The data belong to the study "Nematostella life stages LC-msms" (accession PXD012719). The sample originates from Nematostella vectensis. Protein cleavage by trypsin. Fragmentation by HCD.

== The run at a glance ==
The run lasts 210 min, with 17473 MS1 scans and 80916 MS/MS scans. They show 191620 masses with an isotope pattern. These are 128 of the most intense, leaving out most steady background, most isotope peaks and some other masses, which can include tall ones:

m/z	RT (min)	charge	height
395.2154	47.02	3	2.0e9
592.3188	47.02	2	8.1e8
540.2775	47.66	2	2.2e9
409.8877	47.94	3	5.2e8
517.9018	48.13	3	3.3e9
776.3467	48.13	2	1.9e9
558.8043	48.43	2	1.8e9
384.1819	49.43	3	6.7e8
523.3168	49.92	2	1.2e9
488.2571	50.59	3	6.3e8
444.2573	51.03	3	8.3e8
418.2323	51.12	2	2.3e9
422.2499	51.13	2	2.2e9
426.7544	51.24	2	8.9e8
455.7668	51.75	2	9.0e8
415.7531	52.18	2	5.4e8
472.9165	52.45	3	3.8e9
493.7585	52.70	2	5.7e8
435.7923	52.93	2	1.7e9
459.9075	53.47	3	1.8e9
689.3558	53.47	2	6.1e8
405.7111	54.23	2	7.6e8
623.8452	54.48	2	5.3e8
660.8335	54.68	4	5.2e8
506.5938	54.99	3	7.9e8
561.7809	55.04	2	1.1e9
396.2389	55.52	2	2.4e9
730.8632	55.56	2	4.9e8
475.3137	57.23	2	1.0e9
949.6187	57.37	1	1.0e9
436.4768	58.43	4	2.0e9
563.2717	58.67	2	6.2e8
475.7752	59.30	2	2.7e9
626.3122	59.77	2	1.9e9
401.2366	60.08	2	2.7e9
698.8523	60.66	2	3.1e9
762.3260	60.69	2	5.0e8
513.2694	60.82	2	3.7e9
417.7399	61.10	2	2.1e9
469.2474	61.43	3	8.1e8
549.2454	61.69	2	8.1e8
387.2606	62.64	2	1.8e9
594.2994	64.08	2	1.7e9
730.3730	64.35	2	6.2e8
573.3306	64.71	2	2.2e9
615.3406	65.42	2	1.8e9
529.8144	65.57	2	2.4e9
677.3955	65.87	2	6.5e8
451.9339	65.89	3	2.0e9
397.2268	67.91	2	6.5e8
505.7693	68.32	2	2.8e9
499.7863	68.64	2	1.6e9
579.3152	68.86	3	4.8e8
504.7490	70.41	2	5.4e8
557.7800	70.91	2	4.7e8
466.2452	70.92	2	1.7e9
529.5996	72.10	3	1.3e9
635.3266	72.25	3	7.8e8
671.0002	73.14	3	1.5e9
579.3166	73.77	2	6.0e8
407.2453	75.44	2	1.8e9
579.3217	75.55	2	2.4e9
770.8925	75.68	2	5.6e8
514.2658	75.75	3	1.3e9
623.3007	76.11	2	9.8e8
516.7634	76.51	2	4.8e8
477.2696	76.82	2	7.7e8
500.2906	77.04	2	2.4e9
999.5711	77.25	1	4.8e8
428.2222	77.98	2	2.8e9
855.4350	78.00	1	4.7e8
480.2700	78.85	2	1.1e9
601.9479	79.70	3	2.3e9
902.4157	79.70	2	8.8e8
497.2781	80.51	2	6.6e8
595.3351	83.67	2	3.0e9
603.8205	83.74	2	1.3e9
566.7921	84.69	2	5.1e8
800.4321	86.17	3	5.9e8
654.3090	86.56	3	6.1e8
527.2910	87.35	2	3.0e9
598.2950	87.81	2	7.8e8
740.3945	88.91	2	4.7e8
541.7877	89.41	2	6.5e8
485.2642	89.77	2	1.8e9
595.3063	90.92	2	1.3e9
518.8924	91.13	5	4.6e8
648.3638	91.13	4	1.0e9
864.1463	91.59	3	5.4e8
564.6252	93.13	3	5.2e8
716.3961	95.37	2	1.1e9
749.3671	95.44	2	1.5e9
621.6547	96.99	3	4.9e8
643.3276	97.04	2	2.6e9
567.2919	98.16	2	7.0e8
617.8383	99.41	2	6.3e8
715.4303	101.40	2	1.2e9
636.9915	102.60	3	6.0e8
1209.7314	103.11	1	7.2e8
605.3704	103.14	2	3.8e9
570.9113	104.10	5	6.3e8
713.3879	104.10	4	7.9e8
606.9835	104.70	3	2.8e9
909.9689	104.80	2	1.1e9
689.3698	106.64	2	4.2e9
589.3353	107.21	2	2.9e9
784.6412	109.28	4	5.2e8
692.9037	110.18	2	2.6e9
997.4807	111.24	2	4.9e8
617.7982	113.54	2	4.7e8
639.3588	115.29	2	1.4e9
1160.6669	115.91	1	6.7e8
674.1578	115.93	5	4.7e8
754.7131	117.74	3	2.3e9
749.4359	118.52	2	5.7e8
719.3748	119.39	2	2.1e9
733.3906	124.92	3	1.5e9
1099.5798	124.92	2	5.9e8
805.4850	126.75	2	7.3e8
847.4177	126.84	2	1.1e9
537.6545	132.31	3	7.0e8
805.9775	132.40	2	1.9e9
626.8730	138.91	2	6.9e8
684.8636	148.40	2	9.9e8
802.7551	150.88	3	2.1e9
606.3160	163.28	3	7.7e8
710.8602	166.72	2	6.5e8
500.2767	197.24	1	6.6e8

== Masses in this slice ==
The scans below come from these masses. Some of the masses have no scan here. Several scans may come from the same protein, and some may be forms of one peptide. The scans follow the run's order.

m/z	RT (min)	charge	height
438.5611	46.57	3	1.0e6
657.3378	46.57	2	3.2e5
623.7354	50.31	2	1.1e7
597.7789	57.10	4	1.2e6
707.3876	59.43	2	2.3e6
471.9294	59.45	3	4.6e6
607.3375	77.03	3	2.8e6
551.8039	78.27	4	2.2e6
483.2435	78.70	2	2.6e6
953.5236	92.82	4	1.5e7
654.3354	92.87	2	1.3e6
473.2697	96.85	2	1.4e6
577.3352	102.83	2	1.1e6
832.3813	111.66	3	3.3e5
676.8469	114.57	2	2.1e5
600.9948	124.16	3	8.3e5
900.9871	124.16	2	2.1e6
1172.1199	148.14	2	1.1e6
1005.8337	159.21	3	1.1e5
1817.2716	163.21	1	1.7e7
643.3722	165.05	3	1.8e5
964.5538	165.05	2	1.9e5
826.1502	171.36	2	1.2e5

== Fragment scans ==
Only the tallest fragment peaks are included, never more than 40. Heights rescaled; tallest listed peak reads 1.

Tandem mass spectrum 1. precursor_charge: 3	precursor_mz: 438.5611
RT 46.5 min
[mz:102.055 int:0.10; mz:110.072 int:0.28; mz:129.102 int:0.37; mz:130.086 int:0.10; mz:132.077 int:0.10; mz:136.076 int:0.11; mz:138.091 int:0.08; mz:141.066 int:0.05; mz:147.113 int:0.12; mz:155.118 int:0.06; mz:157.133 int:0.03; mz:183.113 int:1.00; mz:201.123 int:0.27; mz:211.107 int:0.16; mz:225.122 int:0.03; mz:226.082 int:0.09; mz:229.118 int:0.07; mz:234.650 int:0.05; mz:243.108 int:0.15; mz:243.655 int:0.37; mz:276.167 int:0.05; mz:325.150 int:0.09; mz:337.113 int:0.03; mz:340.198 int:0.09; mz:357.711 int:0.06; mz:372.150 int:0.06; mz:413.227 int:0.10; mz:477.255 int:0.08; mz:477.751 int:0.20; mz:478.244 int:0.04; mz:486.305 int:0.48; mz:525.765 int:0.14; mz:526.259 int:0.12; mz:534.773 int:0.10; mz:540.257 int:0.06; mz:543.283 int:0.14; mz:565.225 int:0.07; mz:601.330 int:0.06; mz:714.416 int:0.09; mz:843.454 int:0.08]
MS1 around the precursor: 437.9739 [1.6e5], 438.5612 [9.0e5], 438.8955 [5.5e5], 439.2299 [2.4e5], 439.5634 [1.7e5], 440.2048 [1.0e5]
Assignment: EVNQELDPNKK - 0.99
Source protein: Translocon-associated protein subunit gamma (NEMVEDRAFT_v1g243762, A7S9J2)
Peak annotations:
486.305  y4
129.102  y1-H2O
243.655  y4++
201.123  a2
477.751  y8-NH3++
211.107  b2-H2O
243.108  NQ internal
543.283  y9++
147.113  y1
534.773  y9-NH3++
102.055  a1
413.227  y7-H2O++
130.086  y1-NH3
340.198  PNK internal
325.150  b3-H2O
714.416  y6
843.454  y7
477.255  y8-H2O++
229.118  b2
601.330  y5
372.150  NQE internal
357.711  y6++

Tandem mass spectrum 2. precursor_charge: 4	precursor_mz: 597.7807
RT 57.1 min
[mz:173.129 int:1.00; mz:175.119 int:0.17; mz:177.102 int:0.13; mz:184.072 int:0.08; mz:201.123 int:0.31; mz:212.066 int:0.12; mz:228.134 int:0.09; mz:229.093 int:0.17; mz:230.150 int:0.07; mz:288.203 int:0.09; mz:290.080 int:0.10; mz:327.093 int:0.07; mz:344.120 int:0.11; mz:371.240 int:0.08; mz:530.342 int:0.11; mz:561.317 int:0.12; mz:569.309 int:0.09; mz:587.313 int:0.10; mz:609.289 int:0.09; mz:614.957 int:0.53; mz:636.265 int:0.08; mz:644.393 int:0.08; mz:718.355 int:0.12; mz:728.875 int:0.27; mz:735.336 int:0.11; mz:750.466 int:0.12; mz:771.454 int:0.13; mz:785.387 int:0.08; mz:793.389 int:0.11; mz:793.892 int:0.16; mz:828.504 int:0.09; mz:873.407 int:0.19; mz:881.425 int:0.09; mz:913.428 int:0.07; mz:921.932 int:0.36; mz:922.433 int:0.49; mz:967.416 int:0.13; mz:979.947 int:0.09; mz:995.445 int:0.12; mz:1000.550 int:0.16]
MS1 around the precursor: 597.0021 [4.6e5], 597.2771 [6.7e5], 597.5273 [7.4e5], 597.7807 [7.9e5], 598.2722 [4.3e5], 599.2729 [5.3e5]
Assignment: SINNDPC[Carbamidomethyl]ETMSHGDALNNIKR as its M+2 isotope - 0.95
Source protein: PDZ domain-containing protein (NEMVEDRAFT_v1g141689, A7T1F1)
Peak annotations:
173.129  a2
614.957  y16+++
922.433  y16++ 13C
921.932  y16++
201.123  b2
728.875  y13++
873.407  y15++
175.119  y1
229.093  NN internal
1000.550  y9
793.892  y14++ 13C
344.120  NND internal
793.389  y14++
530.342  y4
290.080  C[Carbamidomethyl]E internal
828.504  y7
228.134  IN internal
569.309  y10++
913.428  y16-NH3++

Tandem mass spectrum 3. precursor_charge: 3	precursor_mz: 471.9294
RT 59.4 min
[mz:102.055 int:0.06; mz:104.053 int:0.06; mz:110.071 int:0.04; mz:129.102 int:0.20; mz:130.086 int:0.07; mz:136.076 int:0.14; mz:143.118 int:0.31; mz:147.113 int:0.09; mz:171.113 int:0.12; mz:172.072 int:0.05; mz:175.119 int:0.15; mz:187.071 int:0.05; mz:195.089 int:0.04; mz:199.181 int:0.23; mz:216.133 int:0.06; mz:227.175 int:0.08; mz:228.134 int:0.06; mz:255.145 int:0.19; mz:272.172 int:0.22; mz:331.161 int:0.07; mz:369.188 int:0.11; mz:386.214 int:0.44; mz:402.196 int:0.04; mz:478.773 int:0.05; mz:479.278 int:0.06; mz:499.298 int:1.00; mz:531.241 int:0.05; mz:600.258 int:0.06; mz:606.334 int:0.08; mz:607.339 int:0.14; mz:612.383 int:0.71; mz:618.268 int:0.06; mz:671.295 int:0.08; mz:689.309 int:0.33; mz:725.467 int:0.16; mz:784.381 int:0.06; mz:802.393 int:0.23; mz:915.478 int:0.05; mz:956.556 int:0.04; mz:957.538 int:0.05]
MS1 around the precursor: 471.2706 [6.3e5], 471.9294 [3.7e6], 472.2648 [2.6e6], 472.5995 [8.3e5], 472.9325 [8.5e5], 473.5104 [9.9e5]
Assignment: SKDAESALLINPR - 0.99
Source protein: C2 domain-containing protein (NEMVEDRAFT_v1g223574, A7T7Y4)
Peak annotations:
499.298  y4
612.383  y5
386.214  y3
689.309  b7
802.393  b8
199.181  LL-CO internal
272.172  y2
255.145  y2-NH3
725.467  y6
175.119  y1
369.188  y3-NH3
227.175  LL internal
671.295  b7-H2O
331.161  b3
618.268  b6
102.055  Imm-E
784.381  b8-H2O
228.134  IN internal
216.133  b2
600.258  b6-H2O
531.241  b5
915.478  b9
187.071  DA internal
402.196  b4

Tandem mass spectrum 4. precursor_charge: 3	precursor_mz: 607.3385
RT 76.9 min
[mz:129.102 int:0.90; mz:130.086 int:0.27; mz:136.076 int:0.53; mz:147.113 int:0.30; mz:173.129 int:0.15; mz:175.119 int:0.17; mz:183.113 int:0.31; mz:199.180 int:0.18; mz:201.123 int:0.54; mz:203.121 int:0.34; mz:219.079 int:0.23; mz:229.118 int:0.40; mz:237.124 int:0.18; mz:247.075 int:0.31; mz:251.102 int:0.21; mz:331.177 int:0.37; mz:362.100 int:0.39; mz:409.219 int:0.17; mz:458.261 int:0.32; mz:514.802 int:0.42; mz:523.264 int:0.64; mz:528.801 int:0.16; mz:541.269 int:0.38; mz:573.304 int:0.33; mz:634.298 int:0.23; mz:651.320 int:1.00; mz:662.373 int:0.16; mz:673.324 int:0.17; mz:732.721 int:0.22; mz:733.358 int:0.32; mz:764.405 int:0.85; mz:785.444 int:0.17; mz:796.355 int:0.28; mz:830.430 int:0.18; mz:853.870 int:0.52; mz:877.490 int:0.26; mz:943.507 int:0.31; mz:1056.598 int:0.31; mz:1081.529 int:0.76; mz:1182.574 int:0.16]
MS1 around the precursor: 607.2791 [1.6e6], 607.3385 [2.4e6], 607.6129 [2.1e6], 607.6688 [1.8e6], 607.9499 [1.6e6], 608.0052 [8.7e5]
Assignment: KLSKEDELLLQNFSR - 0.90
Source protein: Translocon-associated protein subunit gamma (NEMVEDRAFT_v1g243762, A7S9J2)
Peak annotations:
651.320  y5
764.405  y6
523.264  y4
458.261  LSKE internal
943.507  b8
1056.598  b9
877.490  y7
634.298  y5-NH3
830.430  b7
175.119  y1
409.219  y3
528.801  b9++

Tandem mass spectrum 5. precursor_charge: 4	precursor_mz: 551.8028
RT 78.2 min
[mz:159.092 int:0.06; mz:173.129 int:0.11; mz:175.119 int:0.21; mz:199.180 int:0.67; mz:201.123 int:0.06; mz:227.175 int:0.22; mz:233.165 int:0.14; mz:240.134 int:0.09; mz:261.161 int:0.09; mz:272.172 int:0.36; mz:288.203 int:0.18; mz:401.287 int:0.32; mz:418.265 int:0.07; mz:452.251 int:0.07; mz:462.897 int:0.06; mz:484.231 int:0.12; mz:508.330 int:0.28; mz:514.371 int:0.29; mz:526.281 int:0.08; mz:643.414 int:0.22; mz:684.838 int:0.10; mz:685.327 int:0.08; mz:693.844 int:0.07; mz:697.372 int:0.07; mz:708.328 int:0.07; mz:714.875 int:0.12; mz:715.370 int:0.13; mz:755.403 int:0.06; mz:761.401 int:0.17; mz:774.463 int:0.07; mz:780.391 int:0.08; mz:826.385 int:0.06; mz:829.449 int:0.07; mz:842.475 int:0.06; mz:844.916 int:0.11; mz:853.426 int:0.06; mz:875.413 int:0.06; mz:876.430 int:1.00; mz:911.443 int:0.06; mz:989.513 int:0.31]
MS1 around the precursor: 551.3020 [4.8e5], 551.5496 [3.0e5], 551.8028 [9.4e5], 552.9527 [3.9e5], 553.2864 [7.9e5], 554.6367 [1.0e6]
Assignment: IFEKPKKDPSEEMEILLR as its M+2 isotope - 0.90
Source protein: non-specific serine/threonine protein kinase (NEMVEDRAFT_v1g135493, A7SWM6)
Peak annotations:
401.287  y3
514.371  y4
643.414  y5
175.119  y1
288.203  y2
233.165  a2
715.370  b12++ 13C
714.875  b12++
844.916  b14++
261.161  b2
780.391  b13++
452.251  y7++

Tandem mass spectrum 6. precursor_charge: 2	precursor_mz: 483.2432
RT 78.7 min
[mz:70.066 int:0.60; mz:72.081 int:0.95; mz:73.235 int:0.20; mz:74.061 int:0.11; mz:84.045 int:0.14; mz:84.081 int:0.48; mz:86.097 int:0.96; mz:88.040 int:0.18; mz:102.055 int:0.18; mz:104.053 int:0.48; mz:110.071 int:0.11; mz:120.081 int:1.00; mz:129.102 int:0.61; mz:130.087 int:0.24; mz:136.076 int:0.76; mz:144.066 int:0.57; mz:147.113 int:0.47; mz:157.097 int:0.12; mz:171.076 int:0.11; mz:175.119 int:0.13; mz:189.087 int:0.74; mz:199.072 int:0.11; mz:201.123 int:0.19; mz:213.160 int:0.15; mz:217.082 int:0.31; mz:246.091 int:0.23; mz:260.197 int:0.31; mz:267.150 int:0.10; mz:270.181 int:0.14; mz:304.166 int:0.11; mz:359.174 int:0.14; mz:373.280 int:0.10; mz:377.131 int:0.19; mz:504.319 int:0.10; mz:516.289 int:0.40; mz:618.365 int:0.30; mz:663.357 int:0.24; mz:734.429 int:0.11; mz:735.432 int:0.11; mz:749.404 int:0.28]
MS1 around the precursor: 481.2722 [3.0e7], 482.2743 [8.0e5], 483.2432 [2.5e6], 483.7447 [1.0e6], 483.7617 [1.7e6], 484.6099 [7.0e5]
Assignment: DTMNMILK - 0.99
Source protein: non-specific serine/threonine protein kinase (NEMVEDRAFT_v1g135493, A7SWM6)
Peak annotations:
86.097  Imm-L/I
189.087  a2
129.102  y1-H2O
84.081  Imm-K-NH3
104.053  Imm-M
147.113  y1
217.082  b2
260.197  y2
618.365  y5
749.404  y6
130.087  y1-NH3
377.131  MNM internal
88.040  a1
359.174  NMI internal
199.072  b2-H2O
74.061  Imm-T
504.319  y4
373.280  y3

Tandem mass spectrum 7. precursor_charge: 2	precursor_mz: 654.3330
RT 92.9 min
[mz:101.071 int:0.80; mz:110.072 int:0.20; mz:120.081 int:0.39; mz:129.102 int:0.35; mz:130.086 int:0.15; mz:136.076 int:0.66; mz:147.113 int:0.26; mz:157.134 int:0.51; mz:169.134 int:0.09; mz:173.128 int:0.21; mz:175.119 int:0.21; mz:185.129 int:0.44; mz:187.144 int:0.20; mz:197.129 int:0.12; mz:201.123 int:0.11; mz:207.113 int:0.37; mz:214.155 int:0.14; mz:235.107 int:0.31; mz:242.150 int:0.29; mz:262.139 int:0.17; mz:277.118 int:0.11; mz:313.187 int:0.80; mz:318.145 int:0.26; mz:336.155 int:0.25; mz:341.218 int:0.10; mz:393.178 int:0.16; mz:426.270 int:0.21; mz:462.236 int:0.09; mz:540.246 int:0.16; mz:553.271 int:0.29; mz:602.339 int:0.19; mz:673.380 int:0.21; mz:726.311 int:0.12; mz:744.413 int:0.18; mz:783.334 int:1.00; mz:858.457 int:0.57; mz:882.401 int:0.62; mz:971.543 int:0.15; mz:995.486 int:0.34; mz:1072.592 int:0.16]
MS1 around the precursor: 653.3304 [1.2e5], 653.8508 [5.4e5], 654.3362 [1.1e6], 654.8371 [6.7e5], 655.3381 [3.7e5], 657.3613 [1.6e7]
Assignment: ALQLVGGEFMDK - 0.90
Source protein: Uncharacterized protein (NEMVEDRAFT_v1g105041, A7S559)
Peak annotations:
783.334  y7
313.187  b3
101.071  Imm-Q
882.401  y8
157.134  a2
185.129  b2
120.081  Imm-F
129.102  y1-H2O
995.486  y9
242.150  LQ internal
553.271  y10-H2O++
147.113  y1
426.270  b4
262.139  y2
393.178  y3
540.246  y4
130.086  y1-NH3
214.155  LQ-CO internal
726.311  y6
277.118  EF internal
341.218  QLV internal

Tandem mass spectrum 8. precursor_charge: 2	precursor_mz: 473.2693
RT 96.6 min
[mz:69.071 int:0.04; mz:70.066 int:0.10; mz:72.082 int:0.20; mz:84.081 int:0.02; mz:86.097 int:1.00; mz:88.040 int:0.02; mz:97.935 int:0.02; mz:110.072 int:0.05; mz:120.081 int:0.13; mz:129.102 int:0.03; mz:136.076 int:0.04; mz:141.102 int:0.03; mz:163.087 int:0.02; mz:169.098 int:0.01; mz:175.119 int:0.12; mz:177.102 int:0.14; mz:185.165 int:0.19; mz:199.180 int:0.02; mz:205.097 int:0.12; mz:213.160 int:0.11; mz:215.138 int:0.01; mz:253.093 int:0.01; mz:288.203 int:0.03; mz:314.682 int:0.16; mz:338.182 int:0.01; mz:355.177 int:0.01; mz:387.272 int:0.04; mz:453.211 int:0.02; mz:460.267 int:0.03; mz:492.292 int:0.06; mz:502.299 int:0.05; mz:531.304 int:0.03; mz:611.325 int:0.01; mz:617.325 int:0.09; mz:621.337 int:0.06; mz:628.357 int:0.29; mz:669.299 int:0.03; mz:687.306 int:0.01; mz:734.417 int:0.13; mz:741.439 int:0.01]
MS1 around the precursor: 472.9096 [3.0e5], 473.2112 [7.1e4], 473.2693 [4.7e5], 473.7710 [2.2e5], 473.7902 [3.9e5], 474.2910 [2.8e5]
Assignment: GFIPAWVR - 0.99
Source protein: Mitochondrial dicarboxylate carrier (NEMVEDRAFT_v1g189804, A7SH35)
Peak annotations:
86.097  Imm-L/I
628.357  y5
72.082  Imm-V
314.682  y5++
177.102  a2
120.081  Imm-F
175.119  y1
205.097  b2
70.066  Imm-P
531.304  y4
141.102  PA-CO internal
460.267  y3
741.439  y6
355.177  PAW internal
169.098  PA internal
611.325  y5-NH3
Apparently also in the isolation window: SLHDFSIDDVLR [z=3] - y2 288.203, b3 338.182, y3 387.272, b4 453.211, y4 502.299, y5 617.325, b6 687.306

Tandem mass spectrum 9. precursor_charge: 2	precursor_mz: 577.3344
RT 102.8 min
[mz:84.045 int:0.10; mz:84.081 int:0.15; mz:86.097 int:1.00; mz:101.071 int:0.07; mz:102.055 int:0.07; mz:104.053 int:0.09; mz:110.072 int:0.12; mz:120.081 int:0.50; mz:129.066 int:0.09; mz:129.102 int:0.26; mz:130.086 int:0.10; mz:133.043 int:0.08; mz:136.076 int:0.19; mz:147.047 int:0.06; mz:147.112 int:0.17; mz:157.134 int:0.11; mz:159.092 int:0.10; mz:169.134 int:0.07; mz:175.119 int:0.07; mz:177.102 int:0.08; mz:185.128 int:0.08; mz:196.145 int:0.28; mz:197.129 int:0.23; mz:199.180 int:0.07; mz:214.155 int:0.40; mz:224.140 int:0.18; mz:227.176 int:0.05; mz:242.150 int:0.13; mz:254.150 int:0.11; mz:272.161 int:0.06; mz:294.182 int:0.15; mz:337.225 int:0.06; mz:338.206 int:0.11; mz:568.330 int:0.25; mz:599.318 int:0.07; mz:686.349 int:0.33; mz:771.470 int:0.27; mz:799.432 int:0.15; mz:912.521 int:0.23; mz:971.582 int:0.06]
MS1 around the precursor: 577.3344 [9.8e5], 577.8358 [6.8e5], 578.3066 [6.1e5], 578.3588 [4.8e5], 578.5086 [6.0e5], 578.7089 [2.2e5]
Assignment: QILLSTGFFK - 0.99
Source protein: Mitochondrial dicarboxylate carrier (NEMVEDRAFT_v1g189804, A7SH35)
Peak annotations:
86.097  Imm-L/I
120.081  Imm-F
214.155  a2
686.349  y6
129.102  y1-H2O
568.330  prec-H2O++
912.521  y8
224.140  b2-H2O
147.112  y1
84.081  Imm-K-NH3
799.432  y7
294.182  y2
242.150  b2
338.206  b3-NH3
84.045  Imm-Q-NH3
130.086  y1-NH3
101.071  a1
199.180  IL-CO internal
599.318  y5
337.225  b3-H2O
227.176  IL internal

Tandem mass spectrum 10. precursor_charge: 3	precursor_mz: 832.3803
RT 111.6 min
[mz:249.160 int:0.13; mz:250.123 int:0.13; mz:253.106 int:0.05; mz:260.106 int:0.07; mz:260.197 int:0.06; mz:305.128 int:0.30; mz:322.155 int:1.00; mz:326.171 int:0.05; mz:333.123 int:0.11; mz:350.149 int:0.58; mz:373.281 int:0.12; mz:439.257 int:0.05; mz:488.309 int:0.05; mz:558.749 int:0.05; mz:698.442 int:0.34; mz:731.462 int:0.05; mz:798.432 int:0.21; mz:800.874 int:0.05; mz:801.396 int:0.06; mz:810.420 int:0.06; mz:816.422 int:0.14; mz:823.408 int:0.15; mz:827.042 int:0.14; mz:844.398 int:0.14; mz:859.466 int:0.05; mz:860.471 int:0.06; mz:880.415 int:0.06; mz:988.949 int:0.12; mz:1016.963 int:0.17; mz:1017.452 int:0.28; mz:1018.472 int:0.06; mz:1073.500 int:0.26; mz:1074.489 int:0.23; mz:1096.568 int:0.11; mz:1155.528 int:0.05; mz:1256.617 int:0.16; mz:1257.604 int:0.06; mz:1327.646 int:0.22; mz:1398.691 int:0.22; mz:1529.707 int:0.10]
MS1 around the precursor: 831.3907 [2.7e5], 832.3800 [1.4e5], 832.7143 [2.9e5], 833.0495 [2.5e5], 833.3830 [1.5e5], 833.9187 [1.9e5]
Assignment: WYLGGC[Carbamidomethyl]ASAMAAC[Carbamidomethyl]C[Carbamidomethyl]THPLDLLK - 0.99
Source protein: Mitochondrial dicarboxylate carrier (NEMVEDRAFT_v1g189804, A7SH35)
Peak annotations:
322.155  a2
350.149  b2
698.442  y6
1073.500  y20++
1327.646  y11
1398.691  y12
1016.963  y19++
1256.617  y10
844.398  y15++
373.281  y3
1096.568  y9
1529.707  y13
260.197  y2
439.257  PLDL internal
326.171  PLD internal
488.309  y4
800.874  y14++

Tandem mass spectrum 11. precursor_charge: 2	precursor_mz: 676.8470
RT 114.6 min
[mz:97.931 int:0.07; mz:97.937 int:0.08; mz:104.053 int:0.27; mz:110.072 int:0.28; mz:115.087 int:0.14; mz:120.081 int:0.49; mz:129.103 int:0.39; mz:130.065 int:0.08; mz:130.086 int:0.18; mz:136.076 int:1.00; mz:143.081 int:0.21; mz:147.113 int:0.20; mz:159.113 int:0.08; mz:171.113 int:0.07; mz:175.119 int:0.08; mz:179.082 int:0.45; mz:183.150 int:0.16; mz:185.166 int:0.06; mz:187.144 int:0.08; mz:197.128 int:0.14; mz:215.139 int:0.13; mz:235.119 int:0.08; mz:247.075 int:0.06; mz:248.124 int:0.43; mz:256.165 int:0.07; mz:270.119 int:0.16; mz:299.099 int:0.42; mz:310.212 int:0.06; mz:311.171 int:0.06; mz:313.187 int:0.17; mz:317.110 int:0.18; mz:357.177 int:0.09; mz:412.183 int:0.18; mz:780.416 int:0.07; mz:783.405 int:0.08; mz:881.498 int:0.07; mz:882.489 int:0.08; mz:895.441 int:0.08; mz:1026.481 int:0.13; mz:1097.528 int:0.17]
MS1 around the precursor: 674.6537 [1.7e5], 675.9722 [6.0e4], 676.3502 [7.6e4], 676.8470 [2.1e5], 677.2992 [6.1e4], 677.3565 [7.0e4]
Assignment: [Carbamyl]-VIGADAGTLYAMK - 0.40 / something unlisted - 0.60
Source protein: non-specific serine/threonine protein kinase (NEMVEDRAFT_v1g135493, A7SWM6), if the peptide is right
Peak annotations:
136.076  Imm-Y
129.103  y1-H2O
104.053  Imm-M
143.081  b1
147.113  y1
130.086  y1-NH3
313.187  b3
1097.528  y11
115.087  a1
357.177  IGAD internal
783.405  y7
256.165  b2

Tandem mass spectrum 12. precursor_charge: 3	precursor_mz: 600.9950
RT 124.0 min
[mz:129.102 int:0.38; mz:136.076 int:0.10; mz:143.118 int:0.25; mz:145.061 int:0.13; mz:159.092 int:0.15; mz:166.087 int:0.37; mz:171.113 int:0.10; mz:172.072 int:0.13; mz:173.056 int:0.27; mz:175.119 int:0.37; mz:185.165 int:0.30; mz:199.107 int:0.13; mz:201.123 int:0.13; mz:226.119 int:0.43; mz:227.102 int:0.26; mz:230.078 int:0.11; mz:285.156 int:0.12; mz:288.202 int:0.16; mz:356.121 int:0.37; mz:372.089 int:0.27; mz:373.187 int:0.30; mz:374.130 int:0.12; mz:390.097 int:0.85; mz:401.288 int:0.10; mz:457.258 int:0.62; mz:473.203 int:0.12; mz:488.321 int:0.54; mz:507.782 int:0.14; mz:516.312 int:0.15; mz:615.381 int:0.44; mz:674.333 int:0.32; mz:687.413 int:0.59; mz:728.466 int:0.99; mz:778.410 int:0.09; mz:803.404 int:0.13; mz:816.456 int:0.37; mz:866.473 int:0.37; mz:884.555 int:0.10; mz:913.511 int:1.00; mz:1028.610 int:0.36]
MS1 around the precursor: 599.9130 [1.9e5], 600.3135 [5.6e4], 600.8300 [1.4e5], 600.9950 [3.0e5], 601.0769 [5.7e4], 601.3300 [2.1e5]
Assignment: LGMPQFLTPEAQSLLR - 0.99
Source protein: non-specific serine/threonine protein kinase (NEMVEDRAFT_v1g135493, A7SWM6)
Peak annotations:
913.511  y8
457.258  y8++
687.413  y6
488.321  y4
816.456  y7
175.119  y1
674.333  b6
373.187  PQF internal
143.118  a2
288.202  y2
507.782  y9++
171.113  b2
401.288  y3

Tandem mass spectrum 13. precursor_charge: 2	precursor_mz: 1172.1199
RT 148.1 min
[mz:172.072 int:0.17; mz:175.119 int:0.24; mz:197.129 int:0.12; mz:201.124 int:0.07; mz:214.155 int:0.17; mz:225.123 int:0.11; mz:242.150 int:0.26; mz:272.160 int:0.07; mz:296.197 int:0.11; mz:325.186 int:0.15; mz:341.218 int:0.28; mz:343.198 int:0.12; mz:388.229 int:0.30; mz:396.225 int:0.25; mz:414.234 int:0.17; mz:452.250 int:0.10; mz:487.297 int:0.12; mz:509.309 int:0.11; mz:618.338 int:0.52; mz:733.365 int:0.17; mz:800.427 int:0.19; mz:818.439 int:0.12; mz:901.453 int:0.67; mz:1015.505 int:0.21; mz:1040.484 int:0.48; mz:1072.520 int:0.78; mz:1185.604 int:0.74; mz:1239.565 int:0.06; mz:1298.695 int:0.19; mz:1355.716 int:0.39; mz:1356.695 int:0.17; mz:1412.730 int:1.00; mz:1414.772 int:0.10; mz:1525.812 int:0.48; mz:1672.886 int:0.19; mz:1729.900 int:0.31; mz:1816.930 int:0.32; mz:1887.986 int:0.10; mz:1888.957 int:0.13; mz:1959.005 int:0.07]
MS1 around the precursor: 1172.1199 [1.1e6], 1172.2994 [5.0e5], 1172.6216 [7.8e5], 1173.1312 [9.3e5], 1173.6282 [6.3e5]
Assignment: ISLAAASGFLGGILGNPADMVNVR - 0.90
Source protein: Mitochondrial dicarboxylate carrier (NEMVEDRAFT_v1g189804, A7SH35)
Peak annotations:
1412.730  y14
1072.520  y10
1185.604  y11
901.453  y8
618.338  y5
1525.812  y15
1355.716  y13
1816.930  y18
1729.900  y17
388.229  y3
341.218  LGGI internal
175.119  y1
1015.505  y9
1298.695  y12
1672.886  y16
800.427  b9-H2O
733.365  y6
172.072  GN internal
343.198  SLAA internal
818.439  b9
487.297  y4
296.197  b3-H2O
509.309  b6-H2O
1887.986  y19
1959.005  y20
272.160  SLA internal
201.124  b2

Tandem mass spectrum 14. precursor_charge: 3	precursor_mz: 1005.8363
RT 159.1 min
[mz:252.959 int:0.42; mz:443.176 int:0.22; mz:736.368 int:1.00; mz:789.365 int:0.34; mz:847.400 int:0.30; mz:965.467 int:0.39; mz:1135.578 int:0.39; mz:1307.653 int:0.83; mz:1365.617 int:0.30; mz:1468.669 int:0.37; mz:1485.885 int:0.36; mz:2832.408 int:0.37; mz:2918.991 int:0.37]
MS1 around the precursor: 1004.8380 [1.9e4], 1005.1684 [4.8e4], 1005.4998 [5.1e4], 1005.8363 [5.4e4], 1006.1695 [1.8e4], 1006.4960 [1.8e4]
Assignment: DNMVTHFTASFIAGTIATGITQPFDVMK as its M+2 isotope - 0.35 / DN[Deamidated]MVTHFTASFIAGTIATGITQPFDVMK as its M+1 isotope - 0.25 / something unlisted - 0.40
The 1 Da shift has two readings: isotope or deamidation.
Source protein: Mitochondrial dicarboxylate carrier (NEMVEDRAFT_v1g189804, A7SH35), if the peptide is right
Peak annotations (top candidate):
736.368  y6
1307.653  y12
1135.578  y10
965.467  y8
847.400  y7-NH3

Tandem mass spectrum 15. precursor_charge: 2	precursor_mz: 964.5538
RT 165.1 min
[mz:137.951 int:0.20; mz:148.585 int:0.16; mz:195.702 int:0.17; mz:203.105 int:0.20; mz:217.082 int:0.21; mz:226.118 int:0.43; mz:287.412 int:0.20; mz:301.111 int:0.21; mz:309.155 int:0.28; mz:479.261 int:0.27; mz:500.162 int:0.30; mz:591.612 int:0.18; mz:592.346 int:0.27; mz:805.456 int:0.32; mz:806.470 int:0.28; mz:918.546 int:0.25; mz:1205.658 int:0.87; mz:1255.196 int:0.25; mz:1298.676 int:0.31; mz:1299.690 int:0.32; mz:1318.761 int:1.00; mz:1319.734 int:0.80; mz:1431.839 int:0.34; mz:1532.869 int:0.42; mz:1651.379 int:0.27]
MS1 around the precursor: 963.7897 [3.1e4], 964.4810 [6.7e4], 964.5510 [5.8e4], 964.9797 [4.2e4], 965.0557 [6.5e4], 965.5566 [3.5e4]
Assignment: LGPQTILTWIFLEQLR - 0.90
Source protein: Mitochondrial dicarboxylate carrier (NEMVEDRAFT_v1g189804, A7SH35)
Peak annotations:
1318.761  y10
1205.658  y9
226.118  PQ internal
1532.869  y12
1431.839  y11
805.456  y6
806.470  b8-H2O
479.261  b5-H2O
592.346  b6-H2O
918.546  y7

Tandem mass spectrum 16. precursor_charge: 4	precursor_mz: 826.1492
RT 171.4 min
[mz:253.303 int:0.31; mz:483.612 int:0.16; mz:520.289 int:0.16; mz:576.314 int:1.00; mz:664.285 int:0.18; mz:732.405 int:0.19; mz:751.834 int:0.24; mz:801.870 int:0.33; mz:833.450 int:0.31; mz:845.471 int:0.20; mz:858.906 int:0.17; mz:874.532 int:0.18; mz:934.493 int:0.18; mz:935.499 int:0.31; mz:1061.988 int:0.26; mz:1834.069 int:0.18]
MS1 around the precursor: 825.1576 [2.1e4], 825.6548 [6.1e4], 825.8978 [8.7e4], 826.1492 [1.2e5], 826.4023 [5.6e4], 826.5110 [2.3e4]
Assignment: RGHSQAADWWSYGVLMFEMLTGSLPFQGK as its M+2 isotope - 0.55 / something unlisted - 0.45
Source protein: non-specific serine/threonine protein kinase (NEMVEDRAFT_v1g135493, A7SWM6), if the peptide is right
Peak annotations:
576.314  y5
833.450  y8
935.499  y9 13C
751.834  b13++
934.493  y9

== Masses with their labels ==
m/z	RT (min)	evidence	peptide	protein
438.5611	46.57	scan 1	EVNQELDPNKK	Translocon-associated protein subunit gamma (A7S9J2)
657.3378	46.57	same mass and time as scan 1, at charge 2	EVNQELDPNKK	Translocon-associated protein subunit gamma (A7S9J2)
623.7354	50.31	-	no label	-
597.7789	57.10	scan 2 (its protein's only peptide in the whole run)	SINNDPC[Carbamidomethyl]ETMSHGDALNNIKR as its M+2 isotope	PDZ domain-containing protein (A7T1F1) (rests on one peptide)
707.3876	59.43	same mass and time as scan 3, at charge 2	SKDAESALLINPR	C2 domain-containing protein (A7T7Y4)
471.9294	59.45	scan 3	SKDAESALLINPR	C2 domain-containing protein (A7T7Y4)
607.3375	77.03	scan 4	KLSKEDELLLQNFSR	Translocon-associated protein subunit gamma (A7S9J2)
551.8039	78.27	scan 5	IFEKPKKDPSEEMEILLR as its M+2 isotope	non-specific serine/threonine protein kinase (A7SWM6)
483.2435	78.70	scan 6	DTMNMILK	non-specific serine/threonine protein kinase (A7SWM6)
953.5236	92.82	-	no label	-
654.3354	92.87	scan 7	ALQLVGGEFMDK	Uncharacterized protein (A7S559)
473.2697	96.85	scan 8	GFIPAWVR	Mitochondrial dicarboxylate carrier (A7SH35)
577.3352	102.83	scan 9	QILLSTGFFK	Mitochondrial dicarboxylate carrier (A7SH35)
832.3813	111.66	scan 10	WYLGGC[Carbamidomethyl]ASAMAAC[Carbamidomethyl]C[Carbamidomethyl]THPLDLLK	Mitochondrial dicarboxylate carrier (A7SH35)
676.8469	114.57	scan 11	[Carbamyl]-VIGADAGTLYAMK (only a guess)	non-specific serine/threonine protein kinase (A7SWM6), if the peptide is right
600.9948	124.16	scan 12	LGMPQFLTPEAQSLLR	non-specific serine/threonine protein kinase (A7SWM6)
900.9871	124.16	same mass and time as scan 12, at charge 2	LGMPQFLTPEAQSLLR	non-specific serine/threonine protein kinase (A7SWM6)
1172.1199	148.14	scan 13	ISLAAASGFLGGILGNPADMVNVR	Mitochondrial dicarboxylate carrier (A7SH35)
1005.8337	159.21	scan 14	DNMVTHFTASFIAGTIATGITQPFDVMK as its M+2 isotope (only a guess)	Mitochondrial dicarboxylate carrier (A7SH35), if the peptide is right
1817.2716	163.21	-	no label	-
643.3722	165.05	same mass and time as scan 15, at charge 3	LGPQTILTWIFLEQLR	Mitochondrial dicarboxylate carrier (A7SH35)
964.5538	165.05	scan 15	LGPQTILTWIFLEQLR	Mitochondrial dicarboxylate carrier (A7SH35)
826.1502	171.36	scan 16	RGHSQAADWWSYGVLMFEMLTGSLPFQGK as its M+2 isotope (uncertain)	non-specific serine/threonine protein kinase (A7SWM6), if the peptide is right

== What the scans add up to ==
- Scans 1 and 4: 2 peptides of Translocon-associated protein subunit gamma (NEMVEDRAFT_v1g243762, A7S9J2). These scans cover residues 6-20 and 97-107 of its 184 residues.
- Scans 5, 6 and 12: 3 peptides of non-specific serine/threonine protein kinase (NEMVEDRAFT_v1g135493, A7SWM6). These scans cover residues 215-222, 225-240 and 386-403 of its 589 residues. Scans 11 and 16 may belong here too.
- Scans 8, 9, 10, 13 and 15: 5 peptides of Mitochondrial dicarboxylate carrier (NEMVEDRAFT_v1g189804, A7SH35). These scans cover residues 23-44, 115-138, 199-208 and 268-291 of its 299 residues. Scan 14 may belong here too.